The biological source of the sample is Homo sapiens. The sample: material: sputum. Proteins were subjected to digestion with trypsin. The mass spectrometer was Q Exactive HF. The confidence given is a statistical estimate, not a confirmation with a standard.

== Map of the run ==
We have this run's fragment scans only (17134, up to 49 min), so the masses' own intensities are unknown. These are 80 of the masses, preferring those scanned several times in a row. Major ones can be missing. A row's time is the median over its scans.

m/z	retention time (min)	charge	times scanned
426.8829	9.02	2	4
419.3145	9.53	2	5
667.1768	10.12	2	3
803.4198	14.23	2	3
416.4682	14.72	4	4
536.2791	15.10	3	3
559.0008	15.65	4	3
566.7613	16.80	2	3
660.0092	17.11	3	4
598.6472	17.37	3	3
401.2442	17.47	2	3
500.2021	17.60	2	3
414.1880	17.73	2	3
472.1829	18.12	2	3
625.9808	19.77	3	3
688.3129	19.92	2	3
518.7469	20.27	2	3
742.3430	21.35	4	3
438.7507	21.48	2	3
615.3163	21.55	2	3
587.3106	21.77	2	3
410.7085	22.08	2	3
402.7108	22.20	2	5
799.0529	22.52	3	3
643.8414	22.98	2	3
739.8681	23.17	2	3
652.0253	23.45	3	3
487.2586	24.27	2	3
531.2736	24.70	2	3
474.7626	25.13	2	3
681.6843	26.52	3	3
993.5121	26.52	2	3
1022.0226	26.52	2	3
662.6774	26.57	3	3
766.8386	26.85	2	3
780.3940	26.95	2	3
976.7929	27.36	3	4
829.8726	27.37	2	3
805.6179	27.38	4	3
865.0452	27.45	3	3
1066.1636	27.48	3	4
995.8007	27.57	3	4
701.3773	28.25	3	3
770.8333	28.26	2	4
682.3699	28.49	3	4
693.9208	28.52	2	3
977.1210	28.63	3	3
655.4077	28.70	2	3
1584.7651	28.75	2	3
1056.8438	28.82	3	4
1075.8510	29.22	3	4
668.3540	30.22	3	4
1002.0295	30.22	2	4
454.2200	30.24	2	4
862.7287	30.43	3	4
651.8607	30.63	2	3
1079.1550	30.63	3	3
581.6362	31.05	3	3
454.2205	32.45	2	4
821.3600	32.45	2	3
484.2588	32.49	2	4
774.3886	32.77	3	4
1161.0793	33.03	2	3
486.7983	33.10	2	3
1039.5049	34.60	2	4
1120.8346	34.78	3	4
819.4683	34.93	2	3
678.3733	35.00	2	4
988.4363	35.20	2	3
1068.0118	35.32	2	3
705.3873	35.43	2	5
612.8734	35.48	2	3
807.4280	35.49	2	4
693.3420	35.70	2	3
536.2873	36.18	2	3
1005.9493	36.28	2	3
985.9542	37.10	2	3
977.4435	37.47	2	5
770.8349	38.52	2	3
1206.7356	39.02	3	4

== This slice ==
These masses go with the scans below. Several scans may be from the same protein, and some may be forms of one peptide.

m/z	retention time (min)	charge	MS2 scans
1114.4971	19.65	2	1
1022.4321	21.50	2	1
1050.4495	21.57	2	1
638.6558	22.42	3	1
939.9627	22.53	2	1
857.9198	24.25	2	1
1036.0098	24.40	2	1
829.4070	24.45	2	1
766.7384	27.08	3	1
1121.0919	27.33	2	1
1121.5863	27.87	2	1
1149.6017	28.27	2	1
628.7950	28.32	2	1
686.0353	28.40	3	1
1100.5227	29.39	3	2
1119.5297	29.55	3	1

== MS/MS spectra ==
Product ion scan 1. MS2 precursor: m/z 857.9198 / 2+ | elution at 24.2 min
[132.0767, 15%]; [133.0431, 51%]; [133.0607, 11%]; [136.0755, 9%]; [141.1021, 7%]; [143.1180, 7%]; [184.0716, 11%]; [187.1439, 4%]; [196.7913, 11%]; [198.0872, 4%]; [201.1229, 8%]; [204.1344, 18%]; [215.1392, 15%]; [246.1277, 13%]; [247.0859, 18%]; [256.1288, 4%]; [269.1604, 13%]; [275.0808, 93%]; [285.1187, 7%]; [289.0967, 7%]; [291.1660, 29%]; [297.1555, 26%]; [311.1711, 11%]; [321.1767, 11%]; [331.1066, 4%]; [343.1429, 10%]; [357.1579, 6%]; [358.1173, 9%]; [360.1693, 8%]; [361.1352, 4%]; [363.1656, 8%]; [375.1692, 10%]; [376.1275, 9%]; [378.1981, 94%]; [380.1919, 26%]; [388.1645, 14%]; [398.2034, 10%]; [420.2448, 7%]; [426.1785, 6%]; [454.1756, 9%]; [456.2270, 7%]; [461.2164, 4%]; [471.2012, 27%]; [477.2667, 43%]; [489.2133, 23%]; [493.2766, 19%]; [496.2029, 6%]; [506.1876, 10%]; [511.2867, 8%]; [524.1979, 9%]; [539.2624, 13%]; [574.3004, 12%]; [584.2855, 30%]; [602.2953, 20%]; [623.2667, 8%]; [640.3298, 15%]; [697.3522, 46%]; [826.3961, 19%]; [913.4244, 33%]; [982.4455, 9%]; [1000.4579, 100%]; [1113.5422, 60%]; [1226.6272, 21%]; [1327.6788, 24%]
Peak identities: none made
Ranking: unidentified

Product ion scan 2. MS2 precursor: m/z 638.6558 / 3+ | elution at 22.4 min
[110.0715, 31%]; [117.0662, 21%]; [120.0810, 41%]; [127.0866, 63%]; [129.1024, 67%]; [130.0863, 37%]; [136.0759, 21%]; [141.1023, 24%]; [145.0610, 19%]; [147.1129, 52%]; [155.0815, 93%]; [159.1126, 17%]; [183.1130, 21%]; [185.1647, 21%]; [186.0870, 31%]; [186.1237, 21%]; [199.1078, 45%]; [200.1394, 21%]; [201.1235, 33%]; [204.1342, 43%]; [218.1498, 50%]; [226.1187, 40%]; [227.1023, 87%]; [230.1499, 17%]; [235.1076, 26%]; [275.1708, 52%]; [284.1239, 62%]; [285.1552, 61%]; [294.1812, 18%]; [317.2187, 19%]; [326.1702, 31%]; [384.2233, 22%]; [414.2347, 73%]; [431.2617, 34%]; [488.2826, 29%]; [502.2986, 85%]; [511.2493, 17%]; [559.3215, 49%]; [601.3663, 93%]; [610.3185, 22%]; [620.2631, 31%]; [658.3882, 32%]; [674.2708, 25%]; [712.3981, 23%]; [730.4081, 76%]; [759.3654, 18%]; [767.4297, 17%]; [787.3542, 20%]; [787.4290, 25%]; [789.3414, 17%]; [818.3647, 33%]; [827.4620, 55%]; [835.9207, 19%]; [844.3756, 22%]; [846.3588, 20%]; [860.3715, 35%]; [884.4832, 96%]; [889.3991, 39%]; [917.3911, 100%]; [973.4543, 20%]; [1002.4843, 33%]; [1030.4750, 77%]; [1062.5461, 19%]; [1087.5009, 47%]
Peak identities: {"y1": 147.1129, "y2": 218.1498, "y3": 317.2187, "y3^2": 159.1126, "y4": 431.2617, "y5": 502.2986, "y6": 601.3663, "y7": 730.4081, "y8": 827.4620, "y8^2": 414.2347, "y9": 884.4832, "y15^2": 835.9207, "b2": 145.0610, "b7": 846.3588, "b8": 917.3911, "b9": 1030.4750, "b10": 1087.5009, "y1-H2O": 129.1024, "y1-NH3": 130.0863, "y2-H2O": 200.1394, "y2-NH3": 201.1235, "y7-H2O": 712.3981, "b3-H2O": 226.1187, "a2": 117.0662, "a7": 818.3647, "a8": 889.3991, "a9": 1002.4843, "internal-GP-CO": 127.0866, "internal-GP": 155.0815, "internal-AN": 186.0870, "internal-PE-CO": 199.1078, "internal-PE": 227.1023, "internal-GPE": 284.1239, "internal-VAN": 285.1552, "internal-PEV": 326.1702, "internal-VANV": 384.2233, "internal-PEVAN": 511.2493, "internal-PEVANV": 610.3185, "immonium H": 110.0715, "immonium F": 120.0810}
Ranking:
1) GSVTFH(cam)C(cam)ALGPEVANVAK [0.70]
From: Polymeric immunoglobulin receptor (PIGR, P01833), if the peptide is right

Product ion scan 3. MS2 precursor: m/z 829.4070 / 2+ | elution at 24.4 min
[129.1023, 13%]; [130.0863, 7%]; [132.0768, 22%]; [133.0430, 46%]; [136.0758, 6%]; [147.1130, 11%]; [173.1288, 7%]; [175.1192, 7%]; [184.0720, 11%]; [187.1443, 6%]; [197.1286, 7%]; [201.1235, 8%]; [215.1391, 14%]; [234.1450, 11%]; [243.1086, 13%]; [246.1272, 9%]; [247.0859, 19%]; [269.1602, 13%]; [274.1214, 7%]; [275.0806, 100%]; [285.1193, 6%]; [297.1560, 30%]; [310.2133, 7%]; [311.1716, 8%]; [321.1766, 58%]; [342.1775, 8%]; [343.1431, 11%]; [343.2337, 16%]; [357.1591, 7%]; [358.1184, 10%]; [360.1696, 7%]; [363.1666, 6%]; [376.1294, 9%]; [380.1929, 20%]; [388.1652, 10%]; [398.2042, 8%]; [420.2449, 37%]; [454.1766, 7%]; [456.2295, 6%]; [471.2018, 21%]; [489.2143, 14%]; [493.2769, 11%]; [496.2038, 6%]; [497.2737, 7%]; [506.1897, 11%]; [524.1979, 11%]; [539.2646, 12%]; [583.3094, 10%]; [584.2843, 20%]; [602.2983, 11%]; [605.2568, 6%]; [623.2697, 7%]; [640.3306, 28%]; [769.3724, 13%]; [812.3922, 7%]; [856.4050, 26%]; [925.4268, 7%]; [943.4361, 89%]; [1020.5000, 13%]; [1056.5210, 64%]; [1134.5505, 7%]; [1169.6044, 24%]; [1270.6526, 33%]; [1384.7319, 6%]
Peak identities: {"y1": 147.1130, "y2": 234.1450, "y3": 321.1766, "y4": 420.2449, "y5": 583.3094, "y6": 640.3306, "y7": 769.3724, "y8": 856.4050, "y9": 943.4361, "y10": 1056.5210, "y11": 1169.6044, "y12": 1270.6526, "b3": 275.0806, "b4": 388.1652, "b5": 489.2143, "b6": 602.2983, "y1-H2O": 129.1023, "y1-NH3": 130.0863, "y9-H2O": 925.4268, "b5-H2O": 471.2018, "b6-H2O": 584.2843, "a3": 247.0859, "a4": 360.1696, "internal-IS-CO": 173.1288, "internal-IT-CO": 187.1443, "internal-IT-H2O": 197.1286, "internal-IS": 201.1235, "internal-IT": 215.1391, "internal-C(cam)I-CO": 246.1272, "internal-C(cam)I": 274.1214, "immonium C(cam)": 133.0430, "immonium Y": 136.0758}
Ranking:
1) GGC(cam)ITLISSEGYVSSK [0.99]
From: Polymeric immunoglobulin receptor (PIGR, P01833)

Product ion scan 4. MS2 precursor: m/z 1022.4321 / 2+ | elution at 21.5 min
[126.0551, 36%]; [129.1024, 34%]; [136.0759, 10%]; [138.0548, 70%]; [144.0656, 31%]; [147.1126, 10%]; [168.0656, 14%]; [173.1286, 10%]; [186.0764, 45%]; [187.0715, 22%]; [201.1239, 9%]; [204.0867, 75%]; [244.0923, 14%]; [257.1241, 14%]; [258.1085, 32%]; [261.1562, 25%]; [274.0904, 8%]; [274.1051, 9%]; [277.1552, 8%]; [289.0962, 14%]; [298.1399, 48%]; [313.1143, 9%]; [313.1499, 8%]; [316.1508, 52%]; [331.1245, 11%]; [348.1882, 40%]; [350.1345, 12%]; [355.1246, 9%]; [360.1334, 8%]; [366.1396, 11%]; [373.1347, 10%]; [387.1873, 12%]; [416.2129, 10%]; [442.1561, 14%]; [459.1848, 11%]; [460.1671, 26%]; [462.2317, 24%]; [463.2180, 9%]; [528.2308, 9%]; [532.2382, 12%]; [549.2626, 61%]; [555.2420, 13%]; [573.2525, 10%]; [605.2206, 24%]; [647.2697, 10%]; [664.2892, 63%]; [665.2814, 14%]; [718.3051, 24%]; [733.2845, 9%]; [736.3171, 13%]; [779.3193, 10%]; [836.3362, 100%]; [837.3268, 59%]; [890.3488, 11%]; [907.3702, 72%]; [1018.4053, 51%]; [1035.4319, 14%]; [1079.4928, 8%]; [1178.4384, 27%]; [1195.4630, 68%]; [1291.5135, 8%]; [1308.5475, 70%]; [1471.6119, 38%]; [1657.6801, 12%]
Peak identities: {"y1": 147.1126, "y2": 261.1562, "y3": 348.1882, "y4": 462.2317, "y5": 549.2626, "y6": 664.2892, "y7": 779.3193, "y8": 836.3362, "y9": 907.3702, "y10": 1035.4319, "y11": 1195.4630, "y12": 1308.5475, "y13": 1471.6119, "y15": 1657.6801, "b2": 201.1239, "b3": 316.1508, "b4": 387.1873, "b6": 573.2525, "b7": 736.3171, "y1-H2O": 129.1024, "y5-NH3": 532.2382, "y6-NH3": 647.2697, "y9-NH3": 890.3488, "y10-NH3": 1018.4053, "y11-NH3": 1178.4384, "y12-NH3": 1291.5135, "b3-H2O": 298.1399, "b6-H2O": 555.2420, "b7-H2O": 718.3051, "a2": 173.1286, "internal-DA": 187.0715, "internal-DAG": 244.0923, "internal-QAG": 257.1241, "internal-AGQ(deam)": 258.1085, "internal-SDA": 274.1051, "internal-YL": 277.1552, "internal-C(cam)Q": 289.0962, "internal-SDAG": 331.1245, "internal-GQ(deam)Y": 350.1345, "internal-C(cam)QA": 360.1334, "internal-DAGQ(deam)": 373.1347, "internal-GQ(deam)YL": 463.2180, "immonium Y": 136.0759}
Ranking:
1) LSDAGQ(deam)YLC(cam)QAGDDSNSNK [0.98]
From: Polymeric immunoglobulin receptor (PIGR, P01833)

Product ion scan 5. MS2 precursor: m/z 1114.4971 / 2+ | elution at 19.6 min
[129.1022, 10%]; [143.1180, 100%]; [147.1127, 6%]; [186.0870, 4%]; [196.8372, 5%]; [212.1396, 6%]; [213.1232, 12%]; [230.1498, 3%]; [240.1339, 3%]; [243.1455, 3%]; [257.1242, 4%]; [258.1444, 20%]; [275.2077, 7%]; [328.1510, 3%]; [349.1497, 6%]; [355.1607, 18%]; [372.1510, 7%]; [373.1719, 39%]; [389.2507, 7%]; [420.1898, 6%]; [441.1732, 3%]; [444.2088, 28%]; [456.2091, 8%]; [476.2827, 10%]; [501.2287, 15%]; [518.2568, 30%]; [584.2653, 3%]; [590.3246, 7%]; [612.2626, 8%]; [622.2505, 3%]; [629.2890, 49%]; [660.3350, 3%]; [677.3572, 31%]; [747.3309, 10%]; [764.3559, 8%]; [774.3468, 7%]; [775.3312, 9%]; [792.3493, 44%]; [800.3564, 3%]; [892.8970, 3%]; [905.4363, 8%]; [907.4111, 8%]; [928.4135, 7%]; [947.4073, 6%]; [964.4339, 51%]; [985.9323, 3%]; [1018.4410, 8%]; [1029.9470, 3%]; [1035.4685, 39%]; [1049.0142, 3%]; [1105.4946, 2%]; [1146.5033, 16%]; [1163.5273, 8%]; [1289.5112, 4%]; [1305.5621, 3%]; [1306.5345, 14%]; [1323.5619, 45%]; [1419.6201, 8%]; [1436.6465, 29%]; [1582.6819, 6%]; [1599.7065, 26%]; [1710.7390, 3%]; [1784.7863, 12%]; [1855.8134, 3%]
Peak identities: {"y1": 147.1127, "y2": 275.2077, "y3": 389.2507, "y4": 476.2827, "y5": 590.3246, "y6": 677.3572, "y8": 907.4111, "y9": 964.4339, "y10": 1035.4685, "y11": 1163.5273, "y12": 1323.5619, "y13": 1436.6465, "y14": 1599.7065, "y14^2": 800.3564, "y16": 1784.7863, "y16^2": 892.8970, "y17": 1855.8134, "y17^2": 928.4135, "y18^2": 985.9323, "b2": 258.1444, "b3": 373.1719, "b4": 444.2088, "b5": 501.2287, "b6": 629.2890, "b7": 792.3493, "b8": 905.4363, "y1-H2O": 129.1022, "y6-NH3": 660.3350, "y9-NH3": 947.4073, "y10-NH3": 1018.4410, "y11-NH3": 1146.5033, "y12-NH3": 1306.5345, "y13-NH3": 1419.6201, "y14-NH3": 1582.6819, "y15-NH3": 1710.7390, "b2-H2O": 240.1339, "b3-H2O": 355.1607, "b6-NH3": 612.2626, "b7-H2O": 774.3468, "b7-NH3": 775.3312, "a1": 143.1180, "a2": 230.1498, "a7": 764.3559, "p-H2O^2": 1105.4946, "internal-GQ": 186.0870, "internal-NK": 243.1455, "internal-AGQ": 257.1242, "internal-GQY": 349.1497, "internal-DAGQ": 372.1510, "internal-AGQY": 420.1898}
Ranking:
1) (cam)-LSDAGQYLC(cam)QAGDDSNSNKK [0.70]
From: Polymeric immunoglobulin receptor (PIGR, P01833), if the peptide is right

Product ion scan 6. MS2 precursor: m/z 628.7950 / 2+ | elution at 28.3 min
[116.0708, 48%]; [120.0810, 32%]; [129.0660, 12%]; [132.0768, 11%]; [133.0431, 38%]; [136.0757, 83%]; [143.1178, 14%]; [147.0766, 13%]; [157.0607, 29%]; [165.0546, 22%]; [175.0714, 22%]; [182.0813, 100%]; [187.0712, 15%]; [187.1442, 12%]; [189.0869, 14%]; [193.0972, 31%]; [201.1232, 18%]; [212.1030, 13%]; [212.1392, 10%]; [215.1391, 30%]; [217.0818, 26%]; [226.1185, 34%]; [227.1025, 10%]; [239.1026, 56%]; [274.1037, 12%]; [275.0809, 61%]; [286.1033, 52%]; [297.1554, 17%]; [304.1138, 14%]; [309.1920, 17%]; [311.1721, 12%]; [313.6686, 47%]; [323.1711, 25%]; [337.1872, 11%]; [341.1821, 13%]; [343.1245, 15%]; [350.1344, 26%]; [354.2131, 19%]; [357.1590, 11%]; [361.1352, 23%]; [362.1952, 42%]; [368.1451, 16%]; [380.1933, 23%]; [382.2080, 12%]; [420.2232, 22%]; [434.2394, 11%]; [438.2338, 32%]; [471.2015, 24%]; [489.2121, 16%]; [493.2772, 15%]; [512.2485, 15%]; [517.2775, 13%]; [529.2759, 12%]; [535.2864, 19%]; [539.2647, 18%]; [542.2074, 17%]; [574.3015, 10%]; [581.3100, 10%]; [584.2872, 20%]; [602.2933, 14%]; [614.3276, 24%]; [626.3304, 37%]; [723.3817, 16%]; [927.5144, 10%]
Relative to scan 3, the neutral mass is about 401.22 Da lighter. Shared peaks include that scan's b3, b5 and b6. Shifted by that mass: scan 3's y5 to 182.0813 (y1 here), y6 to 239.1026 (y2 here), y7 to 368.1451 (y3 here), y9 to 542.2074 (y5 here).
Peak identities: {"y1": 182.0813, "y2": 239.1026, "y3": 368.1451, "y5": 542.2074, "b3": 275.0809, "b5": 489.2121, "b6": 602.2933, "y3-H2O": 350.1344, "b5-H2O": 471.2015, "b6-H2O": 584.2872, "a6": 574.3015, "internal-SEG": 274.1037, "internal-SSE-H2O": 286.1033, "internal-SSE": 304.1138, "internal-SSEG": 361.1352, "immonium C(cam)": 133.0431, "immonium Y": 136.0757}
Ranking:
1) GGC(cam)ITLISSEGY [0.99]
From: Polymeric immunoglobulin receptor (PIGR, P01833)

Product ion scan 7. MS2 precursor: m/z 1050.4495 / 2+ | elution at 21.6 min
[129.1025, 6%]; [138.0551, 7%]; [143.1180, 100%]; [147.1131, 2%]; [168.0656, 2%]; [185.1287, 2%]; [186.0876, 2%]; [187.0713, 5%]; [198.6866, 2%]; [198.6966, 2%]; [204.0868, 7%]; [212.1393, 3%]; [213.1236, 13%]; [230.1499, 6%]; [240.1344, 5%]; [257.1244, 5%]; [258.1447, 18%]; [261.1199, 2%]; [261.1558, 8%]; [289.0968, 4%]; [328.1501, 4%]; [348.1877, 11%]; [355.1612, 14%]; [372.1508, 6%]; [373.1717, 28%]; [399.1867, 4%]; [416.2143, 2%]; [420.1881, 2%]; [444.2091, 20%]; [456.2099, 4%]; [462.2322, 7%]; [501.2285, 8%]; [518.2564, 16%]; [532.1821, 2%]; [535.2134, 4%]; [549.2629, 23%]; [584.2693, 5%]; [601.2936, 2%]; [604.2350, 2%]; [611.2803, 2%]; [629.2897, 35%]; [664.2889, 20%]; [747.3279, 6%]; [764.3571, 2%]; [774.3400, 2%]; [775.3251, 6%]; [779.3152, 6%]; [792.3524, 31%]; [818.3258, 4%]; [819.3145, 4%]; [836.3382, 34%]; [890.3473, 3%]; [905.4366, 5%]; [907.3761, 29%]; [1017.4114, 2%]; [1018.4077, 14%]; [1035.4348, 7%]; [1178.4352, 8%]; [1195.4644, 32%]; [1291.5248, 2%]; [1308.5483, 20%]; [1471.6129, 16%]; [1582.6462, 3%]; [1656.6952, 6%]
Against scan 4, this peptide measures about 56.03 Da heavier. The peaks in common include that scan's y6, y7, y8, y9, y10, y11, y12 and y13. Moved by the same mass: that scan's b6 to 629.2897, b7 to 792.3524.
Peak identities: {"y1": 147.1131, "y2": 261.1558, "y3": 348.1877, "y4": 462.2322, "y5": 549.2629, "y6": 664.2889, "y7": 779.3152, "y8": 836.3382, "y9": 907.3761, "y10": 1035.4348, "y11": 1195.4644, "y12": 1308.5483, "y13": 1471.6129, "y15": 1656.6952, "b2": 258.1447, "b3": 373.1717, "b4": 444.2091, "b5": 501.2285, "b6": 629.2897, "b7": 792.3524, "b8": 905.4366, "y1-H2O": 129.1025, "y8-H2O": 818.3258, "y8-NH3": 819.3145, "y9-NH3": 890.3473, "y10-NH3": 1018.4077, "y11-NH3": 1178.4352, "y12-NH3": 1291.5248, "y14-NH3": 1582.6462, "b2-H2O": 240.1344, "b3-H2O": 355.1612, "b6-H2O": 611.2803, "b7-H2O": 774.3400, "b7-NH3": 775.3251, "a1": 143.1180, "a2": 230.1499, "a4": 416.2143, "a6": 601.2936, "a7": 764.3571, "internal-GQ": 186.0876, "internal-DA": 187.0713, "internal-AGQ": 257.1244, "internal-C(cam)Q": 289.0968, "internal-DAGQ": 372.1508, "internal-AGQY": 420.1881}
Ranking:
1) (cam)-LSDAGQYLC(cam)QAGDDSNSNK [0.70]
From: Polymeric immunoglobulin receptor (PIGR, P01833), if the peptide is right

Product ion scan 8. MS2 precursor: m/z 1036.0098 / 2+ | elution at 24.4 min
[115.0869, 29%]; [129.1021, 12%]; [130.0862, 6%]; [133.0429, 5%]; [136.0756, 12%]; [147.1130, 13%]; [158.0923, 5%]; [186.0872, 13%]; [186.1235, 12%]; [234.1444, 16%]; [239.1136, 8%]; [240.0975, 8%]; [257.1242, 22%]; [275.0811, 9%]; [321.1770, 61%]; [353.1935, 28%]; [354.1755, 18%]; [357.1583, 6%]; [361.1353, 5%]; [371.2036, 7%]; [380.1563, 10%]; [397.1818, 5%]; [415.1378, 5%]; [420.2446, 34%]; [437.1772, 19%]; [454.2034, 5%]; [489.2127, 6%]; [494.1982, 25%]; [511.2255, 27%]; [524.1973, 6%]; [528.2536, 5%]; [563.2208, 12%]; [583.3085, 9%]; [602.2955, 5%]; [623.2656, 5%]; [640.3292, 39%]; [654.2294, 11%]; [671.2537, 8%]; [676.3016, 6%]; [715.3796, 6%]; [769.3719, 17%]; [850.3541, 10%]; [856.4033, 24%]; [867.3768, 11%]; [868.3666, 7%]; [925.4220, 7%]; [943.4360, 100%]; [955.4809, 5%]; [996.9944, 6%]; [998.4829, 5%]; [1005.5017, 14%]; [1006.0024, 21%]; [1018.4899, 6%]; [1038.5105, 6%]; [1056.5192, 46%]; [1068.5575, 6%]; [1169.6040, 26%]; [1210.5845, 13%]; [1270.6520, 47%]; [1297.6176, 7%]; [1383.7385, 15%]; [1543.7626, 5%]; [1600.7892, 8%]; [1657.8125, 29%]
Compared with scan 3, the neutral mass is about 413.21 Da heavier. Recurring here: that scan's y5, y6, y7, y8, y9, y10, y11 and y12.
Peak identities: {"y1": 147.1130, "y2": 234.1444, "y3": 321.1770, "y4": 420.2446, "y5": 583.3085, "y6": 640.3292, "y7": 769.3719, "y8": 856.4033, "y9": 943.4360, "y10": 1056.5192, "y11": 1169.6040, "y12": 1270.6520, "y13": 1383.7385, "y14": 1543.7626, "y15": 1600.7892, "y16": 1657.8125, "b2": 186.0872, "b3": 257.1242, "b6": 528.2536, "y1-H2O": 129.1021, "y1-NH3": 130.0862, "y9-H2O": 925.4220, "y10-H2O": 1038.5105, "b3-H2O": 239.1136, "b3-NH3": 240.0975, "b4-NH3": 397.1818, "b5-NH3": 454.2034, "b6-NH3": 511.2255, "b7-NH3": 671.2537, "a2": 158.0923, "internal-GGC(cam)": 275.0811, "internal-SSEG": 361.1353, "immonium C(cam)": 133.0429, "immonium Y": 136.0756}
Ranking:
1) QGAR(cit)GGC(cam)ITLISSEGYVSSK [0.99]
From: Polymeric immunoglobulin receptor (PIGR, P01833)

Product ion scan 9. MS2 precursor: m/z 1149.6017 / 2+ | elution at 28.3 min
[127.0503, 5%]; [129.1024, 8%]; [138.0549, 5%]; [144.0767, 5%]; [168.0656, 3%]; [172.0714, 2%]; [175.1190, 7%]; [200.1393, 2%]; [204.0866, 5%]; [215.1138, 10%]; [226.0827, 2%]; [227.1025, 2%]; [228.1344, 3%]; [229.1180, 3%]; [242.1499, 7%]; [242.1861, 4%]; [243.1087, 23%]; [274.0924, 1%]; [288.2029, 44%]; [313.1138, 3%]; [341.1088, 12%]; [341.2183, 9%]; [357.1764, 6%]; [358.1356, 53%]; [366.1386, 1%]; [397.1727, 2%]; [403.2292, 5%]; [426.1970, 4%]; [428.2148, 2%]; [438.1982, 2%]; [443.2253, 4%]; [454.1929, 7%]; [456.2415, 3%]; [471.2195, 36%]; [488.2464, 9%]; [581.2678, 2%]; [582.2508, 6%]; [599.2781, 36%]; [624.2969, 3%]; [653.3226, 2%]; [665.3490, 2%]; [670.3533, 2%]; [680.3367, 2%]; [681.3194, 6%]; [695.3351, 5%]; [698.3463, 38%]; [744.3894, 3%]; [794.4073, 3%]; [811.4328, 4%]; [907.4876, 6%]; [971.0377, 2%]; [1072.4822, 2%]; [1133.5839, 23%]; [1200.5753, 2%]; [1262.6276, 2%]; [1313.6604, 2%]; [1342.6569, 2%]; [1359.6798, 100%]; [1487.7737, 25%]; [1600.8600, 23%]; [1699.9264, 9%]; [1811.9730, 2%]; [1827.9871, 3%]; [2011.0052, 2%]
Peak identities: {"y1": 175.1190, "y2": 288.2029, "y3": 403.2292, "y5": 695.3351, "y6": 794.4073, "y7": 907.4876, "y9": 1133.5839, "y10": 1262.6276, "y11": 1359.6798, "y11^2": 680.3367, "y12": 1487.7737, "y12^2": 744.3894, "y13": 1600.8600, "y14": 1699.9264, "y15": 1827.9871, "y16^2": 971.0377, "b1": 172.0714, "b2": 243.1087, "b3": 358.1356, "b4": 471.2195, "b5": 599.2781, "b6": 698.3463, "b7": 811.4328, "b17": 2011.0052, "y11-NH3": 1342.6569, "b2-NH3": 226.0827, "b3-NH3": 341.1088, "b4-NH3": 454.1929, "b5-H2O": 581.2678, "b5-NH3": 582.2508, "b6-NH3": 681.3194, "a1": 144.0767, "a2": 215.1138, "a4": 443.2253, "a6": 670.3533, "internal-QV-CO": 200.1393, "internal-PE": 227.1025, "internal-QV": 228.1344, "internal-DL": 229.1180, "internal-LQ": 242.1499, "internal-LK": 242.1861, "internal-LQV": 341.2183, "internal-DLQ": 357.1764, "internal-ADLQ": 428.2148, "internal-DLQV": 456.2415, "internal-PEPELV": 665.3490}
Ranking:
1) (cam)-NADLQVLKPEPELVYEDLR [0.85]
From: Polymeric immunoglobulin receptor (PIGR, P01833)

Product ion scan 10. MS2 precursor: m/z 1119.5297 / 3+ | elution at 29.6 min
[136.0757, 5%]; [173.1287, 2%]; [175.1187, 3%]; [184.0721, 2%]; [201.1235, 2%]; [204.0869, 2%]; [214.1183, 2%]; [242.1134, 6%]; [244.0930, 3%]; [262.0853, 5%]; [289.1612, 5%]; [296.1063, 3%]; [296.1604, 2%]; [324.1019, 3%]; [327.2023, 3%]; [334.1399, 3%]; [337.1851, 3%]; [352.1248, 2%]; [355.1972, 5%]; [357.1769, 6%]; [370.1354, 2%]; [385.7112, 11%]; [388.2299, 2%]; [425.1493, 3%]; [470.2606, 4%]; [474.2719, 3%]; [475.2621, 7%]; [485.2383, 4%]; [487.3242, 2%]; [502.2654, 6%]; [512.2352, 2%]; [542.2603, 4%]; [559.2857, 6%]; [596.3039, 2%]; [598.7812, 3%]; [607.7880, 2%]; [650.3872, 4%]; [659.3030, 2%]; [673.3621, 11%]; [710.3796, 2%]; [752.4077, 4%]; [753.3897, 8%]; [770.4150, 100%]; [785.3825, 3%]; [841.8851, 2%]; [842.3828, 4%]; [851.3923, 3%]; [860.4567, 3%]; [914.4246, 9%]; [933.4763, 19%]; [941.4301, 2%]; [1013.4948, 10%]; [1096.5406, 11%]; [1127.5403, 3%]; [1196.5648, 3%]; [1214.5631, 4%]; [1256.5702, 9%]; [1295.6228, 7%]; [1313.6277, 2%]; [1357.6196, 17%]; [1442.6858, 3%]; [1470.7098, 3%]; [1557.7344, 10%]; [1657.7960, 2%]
Peak identities: {"y1": 175.1187, "y2": 289.1612, "y3": 388.2299, "y4": 475.2621, "y6": 673.3621, "y6^2": 337.1851, "y7": 770.4150, "y7^2": 385.7112, "y8": 933.4763, "y9": 1096.5406, "y10": 1256.5702, "y11": 1357.6196, "y12": 1470.7098, "y13": 1557.7344, "b2": 242.1134, "b3": 355.1972, "b4": 502.2654, "b5": 559.2857, "b7": 785.3825, "b8": 914.4246, "b9": 1013.4948, "b10": 1127.5403, "b11": 1214.5631, "b12": 1313.6277, "b13": 1442.6858, "y7-H2O": 752.4077, "y7-NH3": 753.3897, "b11-H2O": 1196.5648, "b12-H2O": 1295.6228, "a2": 214.1183, "a3": 327.2023, "a4": 474.2719, "internal-SI-CO": 173.1287, "internal-SI": 201.1235, "internal-TC(cam)": 262.0853, "internal-C(cam)Y-CO": 296.1063, "internal-PPT": 296.1604, "internal-C(cam)Y": 324.1019, "internal-TC(cam)Y": 425.1493, "internal-PPTSVN": 596.3039, "immonium Y": 136.0757}
Ranking:
1) (cam)-SPIFGPEEVNSVEGNSVSITC(cam)YYPPTSVNR [0.65]
From: Polymeric immunoglobulin receptor (PIGR, P01833), if the peptide is right

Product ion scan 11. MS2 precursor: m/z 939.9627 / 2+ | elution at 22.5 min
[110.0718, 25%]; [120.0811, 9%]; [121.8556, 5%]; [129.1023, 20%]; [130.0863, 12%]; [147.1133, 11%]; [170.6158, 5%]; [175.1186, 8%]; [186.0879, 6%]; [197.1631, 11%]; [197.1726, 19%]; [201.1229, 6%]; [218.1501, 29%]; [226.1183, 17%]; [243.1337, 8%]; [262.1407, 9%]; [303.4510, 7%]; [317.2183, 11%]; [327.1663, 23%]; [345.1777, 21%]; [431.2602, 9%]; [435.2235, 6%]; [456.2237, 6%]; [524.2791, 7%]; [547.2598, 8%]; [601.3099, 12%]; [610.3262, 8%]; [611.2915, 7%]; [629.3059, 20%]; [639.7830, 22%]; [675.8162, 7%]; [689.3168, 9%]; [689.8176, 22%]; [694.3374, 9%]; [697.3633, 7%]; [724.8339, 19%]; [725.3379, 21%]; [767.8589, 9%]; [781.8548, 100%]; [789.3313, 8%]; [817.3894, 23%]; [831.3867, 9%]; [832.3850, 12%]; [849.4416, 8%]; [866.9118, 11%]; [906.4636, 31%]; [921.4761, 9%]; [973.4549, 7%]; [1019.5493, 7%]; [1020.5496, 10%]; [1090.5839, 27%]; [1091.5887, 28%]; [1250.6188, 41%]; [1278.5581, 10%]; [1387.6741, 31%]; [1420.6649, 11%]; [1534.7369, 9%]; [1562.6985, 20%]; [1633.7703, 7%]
Peak identities: {"y1": 147.1133, "y2": 218.1501, "y3": 317.2183, "y4": 431.2602, "y8": 849.4416, "y9": 906.4636, "y10": 1019.5493, "y11": 1090.5839, "y12": 1250.6188, "y13": 1387.6741, "y13^2": 694.3374, "y14": 1534.7369, "b4": 345.1777, "b6": 629.3059, "b7": 789.3313, "b9": 973.4549, "b12": 1278.5581, "b12^2": 639.7830, "b13^2": 689.3168, "b14^2": 724.8339, "b15": 1562.6985, "b15^2": 781.8548, "b16^2": 831.3867, "b17^2": 866.9118, "y1-H2O": 129.1023, "y1-NH3": 130.0863, "y2-NH3": 201.1229, "b3-H2O": 226.1183, "b4-H2O": 327.1663, "b6-H2O": 611.2915, "a6": 601.3099, "internal-AN": 186.0879, "internal-SVTF": 435.2235, "immonium H": 110.0718, "immonium F": 120.0811, "b14^2 iso1": 725.3379, "y11 iso1": 1091.5887}
Ranking:
1) GSVTFHC(cam)ALGPEVANVAK + a sodium ion in place of a proton (+21.982 Da) (site open) [0.90]
From: Polymeric immunoglobulin receptor (PIGR, P01833)

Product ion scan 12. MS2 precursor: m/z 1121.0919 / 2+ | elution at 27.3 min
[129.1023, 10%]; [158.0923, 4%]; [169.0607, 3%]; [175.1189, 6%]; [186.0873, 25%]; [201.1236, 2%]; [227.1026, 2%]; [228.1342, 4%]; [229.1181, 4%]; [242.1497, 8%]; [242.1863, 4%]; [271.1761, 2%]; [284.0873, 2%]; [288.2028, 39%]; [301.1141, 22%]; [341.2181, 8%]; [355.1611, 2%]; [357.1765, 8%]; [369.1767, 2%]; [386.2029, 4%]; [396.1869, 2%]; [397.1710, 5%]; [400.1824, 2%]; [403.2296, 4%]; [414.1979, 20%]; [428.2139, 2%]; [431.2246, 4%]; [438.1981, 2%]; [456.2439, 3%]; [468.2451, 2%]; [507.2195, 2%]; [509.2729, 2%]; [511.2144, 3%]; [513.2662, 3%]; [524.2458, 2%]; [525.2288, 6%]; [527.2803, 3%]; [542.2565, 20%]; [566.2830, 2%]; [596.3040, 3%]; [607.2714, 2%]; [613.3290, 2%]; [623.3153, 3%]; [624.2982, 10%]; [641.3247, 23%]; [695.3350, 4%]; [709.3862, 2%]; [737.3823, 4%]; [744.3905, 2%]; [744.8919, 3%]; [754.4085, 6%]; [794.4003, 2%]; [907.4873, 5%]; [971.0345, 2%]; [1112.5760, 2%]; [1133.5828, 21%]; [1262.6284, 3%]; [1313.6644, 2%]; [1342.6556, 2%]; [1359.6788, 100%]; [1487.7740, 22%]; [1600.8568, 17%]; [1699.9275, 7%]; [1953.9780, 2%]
Compared with scan 9, this peptide measures about 57.02 Da lighter. The peaks in common include scan 9's y9, y10, y11, y12, y12^2, y13, y14 and y16^2. Shifted by that mass: scan 9's b2 to 186.0873, b3 to 301.1141, b4 to 414.1979, b5 to 542.2565, b6 to 641.3247.
Peak identities: {"y1": 175.1189, "y2": 288.2028, "y3": 403.2296, "y5": 695.3350, "y6": 794.4003, "y7": 907.4873, "y9": 1133.5828, "y10": 1262.6284, "y11": 1359.6788, "y12": 1487.7740, "y12^2": 744.3905, "y13": 1600.8568, "y14": 1699.9275, "y16^2": 971.0345, "b2": 186.0873, "b3": 301.1141, "b4": 414.1979, "b5": 542.2565, "b6": 641.3247, "b7": 754.4085, "b17": 1953.9780, "y2-NH3": 271.1761, "y3-NH3": 386.2029, "y11-NH3": 1342.6556, "b2-NH3": 169.0607, "b3-NH3": 284.0873, "b4-H2O": 396.1869, "b4-NH3": 397.1710, "b5-H2O": 524.2458, "b5-NH3": 525.2288, "b6-H2O": 623.3153, "b6-NH3": 624.2982, "b7-NH3": 737.3823, "a2": 158.0923, "a6": 613.3290, "p-NH3^2": 1112.5760, "internal-DL-CO": 201.1236, "internal-PE": 227.1026, "internal-QV": 228.1342, "internal-DL": 229.1181, "internal-LQ": 242.1497, "internal-LK": 242.1863, "internal-LQV": 341.2181, "internal-DLQ": 357.1765, "internal-ADLQ": 428.2139, "internal-DLQV": 456.2439, "internal-PEPEL": 566.2830, "y12^2 iso1": 744.8919}
Ranking:
1) NADLQVLKPEPELVYEDLR [0.99]
From: Polymeric immunoglobulin receptor (PIGR, P01833)

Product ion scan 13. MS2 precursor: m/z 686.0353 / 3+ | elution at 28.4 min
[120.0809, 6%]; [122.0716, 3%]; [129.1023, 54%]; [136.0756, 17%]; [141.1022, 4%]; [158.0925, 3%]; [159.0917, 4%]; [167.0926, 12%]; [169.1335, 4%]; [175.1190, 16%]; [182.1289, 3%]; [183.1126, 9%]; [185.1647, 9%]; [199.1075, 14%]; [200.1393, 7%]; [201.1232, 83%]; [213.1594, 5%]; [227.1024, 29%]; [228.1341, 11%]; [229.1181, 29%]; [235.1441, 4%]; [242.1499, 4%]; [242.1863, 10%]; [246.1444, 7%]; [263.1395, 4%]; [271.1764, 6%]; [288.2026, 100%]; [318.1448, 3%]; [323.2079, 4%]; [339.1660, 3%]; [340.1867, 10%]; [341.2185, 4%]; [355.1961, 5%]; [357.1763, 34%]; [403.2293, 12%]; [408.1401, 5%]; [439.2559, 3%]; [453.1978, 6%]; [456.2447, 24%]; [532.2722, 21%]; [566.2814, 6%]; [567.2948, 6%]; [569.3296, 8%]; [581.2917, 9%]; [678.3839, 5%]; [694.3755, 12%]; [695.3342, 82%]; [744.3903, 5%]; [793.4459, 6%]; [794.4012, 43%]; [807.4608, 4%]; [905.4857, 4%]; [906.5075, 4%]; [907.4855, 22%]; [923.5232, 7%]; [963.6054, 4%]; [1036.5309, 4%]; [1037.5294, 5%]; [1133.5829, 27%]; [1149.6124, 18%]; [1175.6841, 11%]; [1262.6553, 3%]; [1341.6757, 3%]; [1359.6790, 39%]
Compared with scan 12, this peptide measures about 185.09 Da lighter. The peaks in common include scan 12's y2, y3, y5, y6, y7, y9, y11 and y12^2. Shifted by that mass: that scan's b4 to 229.1181 (b2 here), b5 to 357.1763 (b3 here), b6 to 456.2447 (b4 here), b7 to 569.3296 (b5 here).
Peak identities: {"y1": 175.1190, "y2": 288.2026, "y3": 403.2293, "y4": 532.2722, "y5": 695.3342, "y6": 794.4012, "y7": 907.4855, "y8": 1036.5309, "y9": 1133.5829, "y9^2": 567.2948, "y11": 1359.6790, "y12^2": 744.3903, "b2": 229.1181, "b3": 357.1763, "b4": 456.2447, "b5": 569.3296, "b8": 923.5232, "b10": 1149.6124, "y1-NH3": 158.0925, "y2-NH3": 271.1764, "y11-H2O": 1341.6757, "y15-H2O^2": 905.4857, "b3-H2O": 339.1660, "a2": 201.1232, "internal-VL-CO": 185.1647, "internal-PE-CO": 199.1075, "internal-QV-CO": 200.1393, "internal-VL": 213.1594, "internal-PE": 227.1024, "internal-QV": 228.1341, "internal-VY-CO": 235.1441, "internal-LQ": 242.1499, "internal-LK": 242.1863, "internal-VY": 263.1395, "internal-PEL": 340.1867, "internal-LQV": 341.2185, "internal-KPE": 355.1961, "internal-YED": 408.1401, "internal-PELV": 439.2559, "internal-PEPE": 453.1978, "internal-PEPEL": 566.2814, "immonium Y": 136.0756}
Ranking:
1) DLQVLKPEPELVYEDLR [0.99]
From: Polymeric immunoglobulin receptor (PIGR, P01833)

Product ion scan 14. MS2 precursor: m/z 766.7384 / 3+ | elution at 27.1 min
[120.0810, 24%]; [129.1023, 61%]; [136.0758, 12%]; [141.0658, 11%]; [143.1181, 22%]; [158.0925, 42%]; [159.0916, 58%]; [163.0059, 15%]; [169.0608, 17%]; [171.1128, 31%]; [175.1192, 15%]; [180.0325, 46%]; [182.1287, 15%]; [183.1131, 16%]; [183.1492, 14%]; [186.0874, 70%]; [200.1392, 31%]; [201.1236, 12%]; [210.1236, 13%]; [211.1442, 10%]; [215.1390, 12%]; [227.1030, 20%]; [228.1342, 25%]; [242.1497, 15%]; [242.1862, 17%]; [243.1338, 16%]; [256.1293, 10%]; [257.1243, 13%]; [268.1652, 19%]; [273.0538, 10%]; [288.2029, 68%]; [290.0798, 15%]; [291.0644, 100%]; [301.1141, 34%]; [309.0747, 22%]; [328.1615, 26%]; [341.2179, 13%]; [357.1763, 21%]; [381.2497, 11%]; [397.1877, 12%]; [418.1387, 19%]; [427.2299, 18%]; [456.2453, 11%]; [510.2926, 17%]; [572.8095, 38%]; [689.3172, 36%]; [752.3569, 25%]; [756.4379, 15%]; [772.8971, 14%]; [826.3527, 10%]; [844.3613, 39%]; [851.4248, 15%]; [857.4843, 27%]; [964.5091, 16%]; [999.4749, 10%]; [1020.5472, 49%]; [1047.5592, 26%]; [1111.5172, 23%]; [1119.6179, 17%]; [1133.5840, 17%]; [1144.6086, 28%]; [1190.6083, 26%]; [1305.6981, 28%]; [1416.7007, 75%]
Peak identities: {"y1": 175.1192, "y2": 288.2029, "y5": 752.3569, "y6": 851.4248, "y7": 964.5091, "y9": 1190.6083, "y11": 1416.7007, "y12^2": 772.8971, "b2": 186.0874, "b3": 301.1141, "b2-NH3": 169.0608, "a2": 158.0925, "internal-LQV": 341.2179, "internal-DLQ": 357.1763, "internal-DLQV": 456.2453, "immonium Y": 136.0758}
Ranking:
1) NADLQVLKPEPELVYE(cam)DLR [0.40]
2) NADLQVLKPEPELVYED(cam)LR [0.35]
The peaks do not settle the modification site.
From: Polymeric immunoglobulin receptor (PIGR, P01833), if the peptide is right

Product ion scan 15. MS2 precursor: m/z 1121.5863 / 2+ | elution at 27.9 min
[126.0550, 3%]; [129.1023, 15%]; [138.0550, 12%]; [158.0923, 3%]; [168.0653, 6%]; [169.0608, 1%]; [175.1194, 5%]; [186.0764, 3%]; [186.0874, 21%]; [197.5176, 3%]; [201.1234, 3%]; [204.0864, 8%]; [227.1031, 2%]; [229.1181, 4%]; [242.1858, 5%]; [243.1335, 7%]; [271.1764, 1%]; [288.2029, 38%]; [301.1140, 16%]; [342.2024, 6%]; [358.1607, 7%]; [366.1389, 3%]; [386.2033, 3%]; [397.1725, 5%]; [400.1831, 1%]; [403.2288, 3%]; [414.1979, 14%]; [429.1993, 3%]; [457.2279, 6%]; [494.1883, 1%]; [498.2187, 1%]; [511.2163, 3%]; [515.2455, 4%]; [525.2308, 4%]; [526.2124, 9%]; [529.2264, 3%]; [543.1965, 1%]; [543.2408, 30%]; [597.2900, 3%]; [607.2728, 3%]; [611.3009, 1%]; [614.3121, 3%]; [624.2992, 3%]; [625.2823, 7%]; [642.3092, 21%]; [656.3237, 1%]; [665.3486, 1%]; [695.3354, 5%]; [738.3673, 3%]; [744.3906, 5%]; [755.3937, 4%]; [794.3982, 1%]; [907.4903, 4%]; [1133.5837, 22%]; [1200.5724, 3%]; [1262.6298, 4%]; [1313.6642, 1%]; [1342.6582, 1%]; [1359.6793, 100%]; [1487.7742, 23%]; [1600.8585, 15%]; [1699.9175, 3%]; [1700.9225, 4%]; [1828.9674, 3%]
Compared with scan 12, this peptide measures about 0.99 Da heavier. Shared peaks include scan 12's y7, y9, y10, y11, y12, y12^2, y13 and y14. Shifted by that mass: scan 12's b5 to 543.2408, b6 to 642.3092, b7 to 755.3937.
Peak identities: {"y1": 175.1194, "y2": 288.2029, "y3": 403.2288, "y5": 695.3354, "y6": 794.3982, "y7": 907.4903, "y9": 1133.5837, "y10": 1262.6298, "y11": 1359.6793, "y12": 1487.7742, "y12^2": 744.3906, "y13": 1600.8585, "y14": 1699.9175, "y15": 1828.9674, "b2": 186.0874, "b3": 301.1140, "b4": 414.1979, "b5": 543.2408, "b6": 642.3092, "b7": 755.3937, "y2-NH3": 271.1764, "y3-NH3": 386.2033, "y4-NH3": 515.2455, "y11-NH3": 1342.6582, "b2-NH3": 169.0608, "b4-NH3": 397.1725, "b5-H2O": 525.2308, "b5-NH3": 526.2124, "b6-H2O": 624.2992, "b6-NH3": 625.2823, "b7-NH3": 738.3673, "a2": 158.0923, "a6": 614.3121, "internal-DL-CO": 201.1234, "internal-PE": 227.1031, "internal-DL": 229.1181, "internal-LK": 242.1858, "internal-LQ(deam)": 243.1335, "internal-LQ(deam)V": 342.2024, "internal-DLQ(deam)": 358.1607, "internal-ADLQ(deam)": 429.1993, "internal-DLQ(deam)V": 457.2279, "internal-PEPELV": 665.3486, "y14 iso1": 1700.9225}
Ranking:
1) NADLQ(deam)VLKPEPELVYEDLR [0.99]
From: Polymeric immunoglobulin receptor (PIGR, P01833)

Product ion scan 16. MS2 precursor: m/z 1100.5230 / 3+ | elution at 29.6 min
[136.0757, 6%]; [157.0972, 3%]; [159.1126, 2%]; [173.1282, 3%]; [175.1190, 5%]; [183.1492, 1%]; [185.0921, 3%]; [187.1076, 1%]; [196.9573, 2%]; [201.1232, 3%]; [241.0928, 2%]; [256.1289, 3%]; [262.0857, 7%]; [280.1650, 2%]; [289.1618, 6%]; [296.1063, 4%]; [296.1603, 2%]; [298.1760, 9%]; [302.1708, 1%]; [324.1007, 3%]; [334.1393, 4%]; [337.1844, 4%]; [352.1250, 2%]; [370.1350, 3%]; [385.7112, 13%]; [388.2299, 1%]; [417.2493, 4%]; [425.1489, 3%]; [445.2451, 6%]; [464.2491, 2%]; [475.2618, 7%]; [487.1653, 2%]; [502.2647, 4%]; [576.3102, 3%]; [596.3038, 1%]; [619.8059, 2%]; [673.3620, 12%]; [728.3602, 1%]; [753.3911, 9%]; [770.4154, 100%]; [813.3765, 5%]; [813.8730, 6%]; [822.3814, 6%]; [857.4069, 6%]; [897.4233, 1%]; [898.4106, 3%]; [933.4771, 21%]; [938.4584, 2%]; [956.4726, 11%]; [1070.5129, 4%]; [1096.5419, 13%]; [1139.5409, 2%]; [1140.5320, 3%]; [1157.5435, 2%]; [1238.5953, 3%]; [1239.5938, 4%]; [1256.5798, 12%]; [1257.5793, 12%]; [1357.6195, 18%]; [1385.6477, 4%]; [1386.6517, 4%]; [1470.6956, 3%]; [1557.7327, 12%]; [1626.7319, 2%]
Peak identities: {"y1": 175.1190, "y2": 289.1618, "y3": 388.2299, "y4": 475.2618, "y5": 576.3102, "y6": 673.3620, "y6^2": 337.1844, "y7": 770.4154, "y7^2": 385.7112, "y8": 933.4771, "y9": 1096.5419, "y10": 1256.5798, "y11": 1357.6195, "y12": 1470.6956, "y13": 1557.7327, "b2": 185.0921, "b3": 298.1760, "b4": 445.2451, "b5": 502.2647, "b7": 728.3602, "b8": 857.4069, "b9": 956.4726, "b10": 1070.5129, "b11": 1157.5435, "b13": 1385.6477, "y7-NH3": 753.3911, "b3-H2O": 280.1650, "b9-H2O": 938.4584, "b11-H2O": 1139.5409, "b12-H2O": 1238.5953, "b12-NH3": 1239.5938, "b16-NH3": 1626.7319, "a2": 157.0972, "a4": 417.2493, "internal-SV-CO": 159.1126, "internal-SI-CO": 173.1282, "internal-SV": 187.1076, "internal-SI": 201.1232, "internal-TC(cam)": 262.0857, "internal-C(cam)Y-CO": 296.1063, "internal-PPT": 296.1603, "internal-SIT": 302.1708, "internal-C(cam)Y": 324.1007, "internal-TC(cam)Y": 425.1489, "internal-C(cam)YY": 487.1653, "internal-PPTSVN": 596.3038, "immonium Y": 136.0757, "y10 iso1": 1257.5793, "b13 iso1": 1386.6517}
Ranking:
1) SPIFGPEEVNSVEGNSVSITC(cam)YYPPTSVNR [0.99]
From: Polymeric immunoglobulin receptor (PIGR, P01833)

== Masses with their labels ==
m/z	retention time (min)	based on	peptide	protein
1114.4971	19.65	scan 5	(cam)-LSDAGQYLC(cam)QAGDDSNSNKK (uncertain)	PIGR, if the peptide is right
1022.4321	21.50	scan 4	LSDAGQ(deam)YLC(cam)QAGDDSNSNK	PIGR
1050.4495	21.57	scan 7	(cam)-LSDAGQYLC(cam)QAGDDSNSNK (uncertain)	PIGR, if the peptide is right
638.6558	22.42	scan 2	GSVTFH(cam)C(cam)ALGPEVANVAK (uncertain)	PIGR, if the peptide is right
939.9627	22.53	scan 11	GSVTFHC(cam)ALGPEVANVAK with a sodium ion in place of a proton (+21.982 Da); the site is not settled	PIGR
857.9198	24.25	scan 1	unlabelled	-
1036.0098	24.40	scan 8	QGAR(cit)GGC(cam)ITLISSEGYVSSK	PIGR
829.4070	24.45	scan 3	GGC(cam)ITLISSEGYVSSK	PIGR
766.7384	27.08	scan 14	NADLQVLKPEPELVYE(cam)DLR (only a guess)	PIGR, if the peptide is right
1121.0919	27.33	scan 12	NADLQVLKPEPELVYEDLR	PIGR
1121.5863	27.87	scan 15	NADLQ(deam)VLKPEPELVYEDLR	PIGR
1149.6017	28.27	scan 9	(cam)-NADLQVLKPEPELVYEDLR	PIGR
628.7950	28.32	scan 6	GGC(cam)ITLISSEGY	PIGR
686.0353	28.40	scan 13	DLQVLKPEPELVYEDLR	PIGR
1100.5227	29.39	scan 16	SPIFGPEEVNSVEGNSVSITC(cam)YYPPTSVNR	PIGR
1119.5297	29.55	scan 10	(cam)-SPIFGPEEVNSVEGNSVSITC(cam)YYPPTSVNR (uncertain)	PIGR, if the peptide is right

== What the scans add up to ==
- Scans 3, 4, 6, 8, 9, 11, 12, 13, 15 and 16: 8 peptides of Polymeric immunoglobulin receptor (PIGR, P01833). These scans cover residues 20-49, 58-77, 212-230 and 232-268 of its 764 residues. Scans 2, 5, 7, 10 and 14 may belong here too.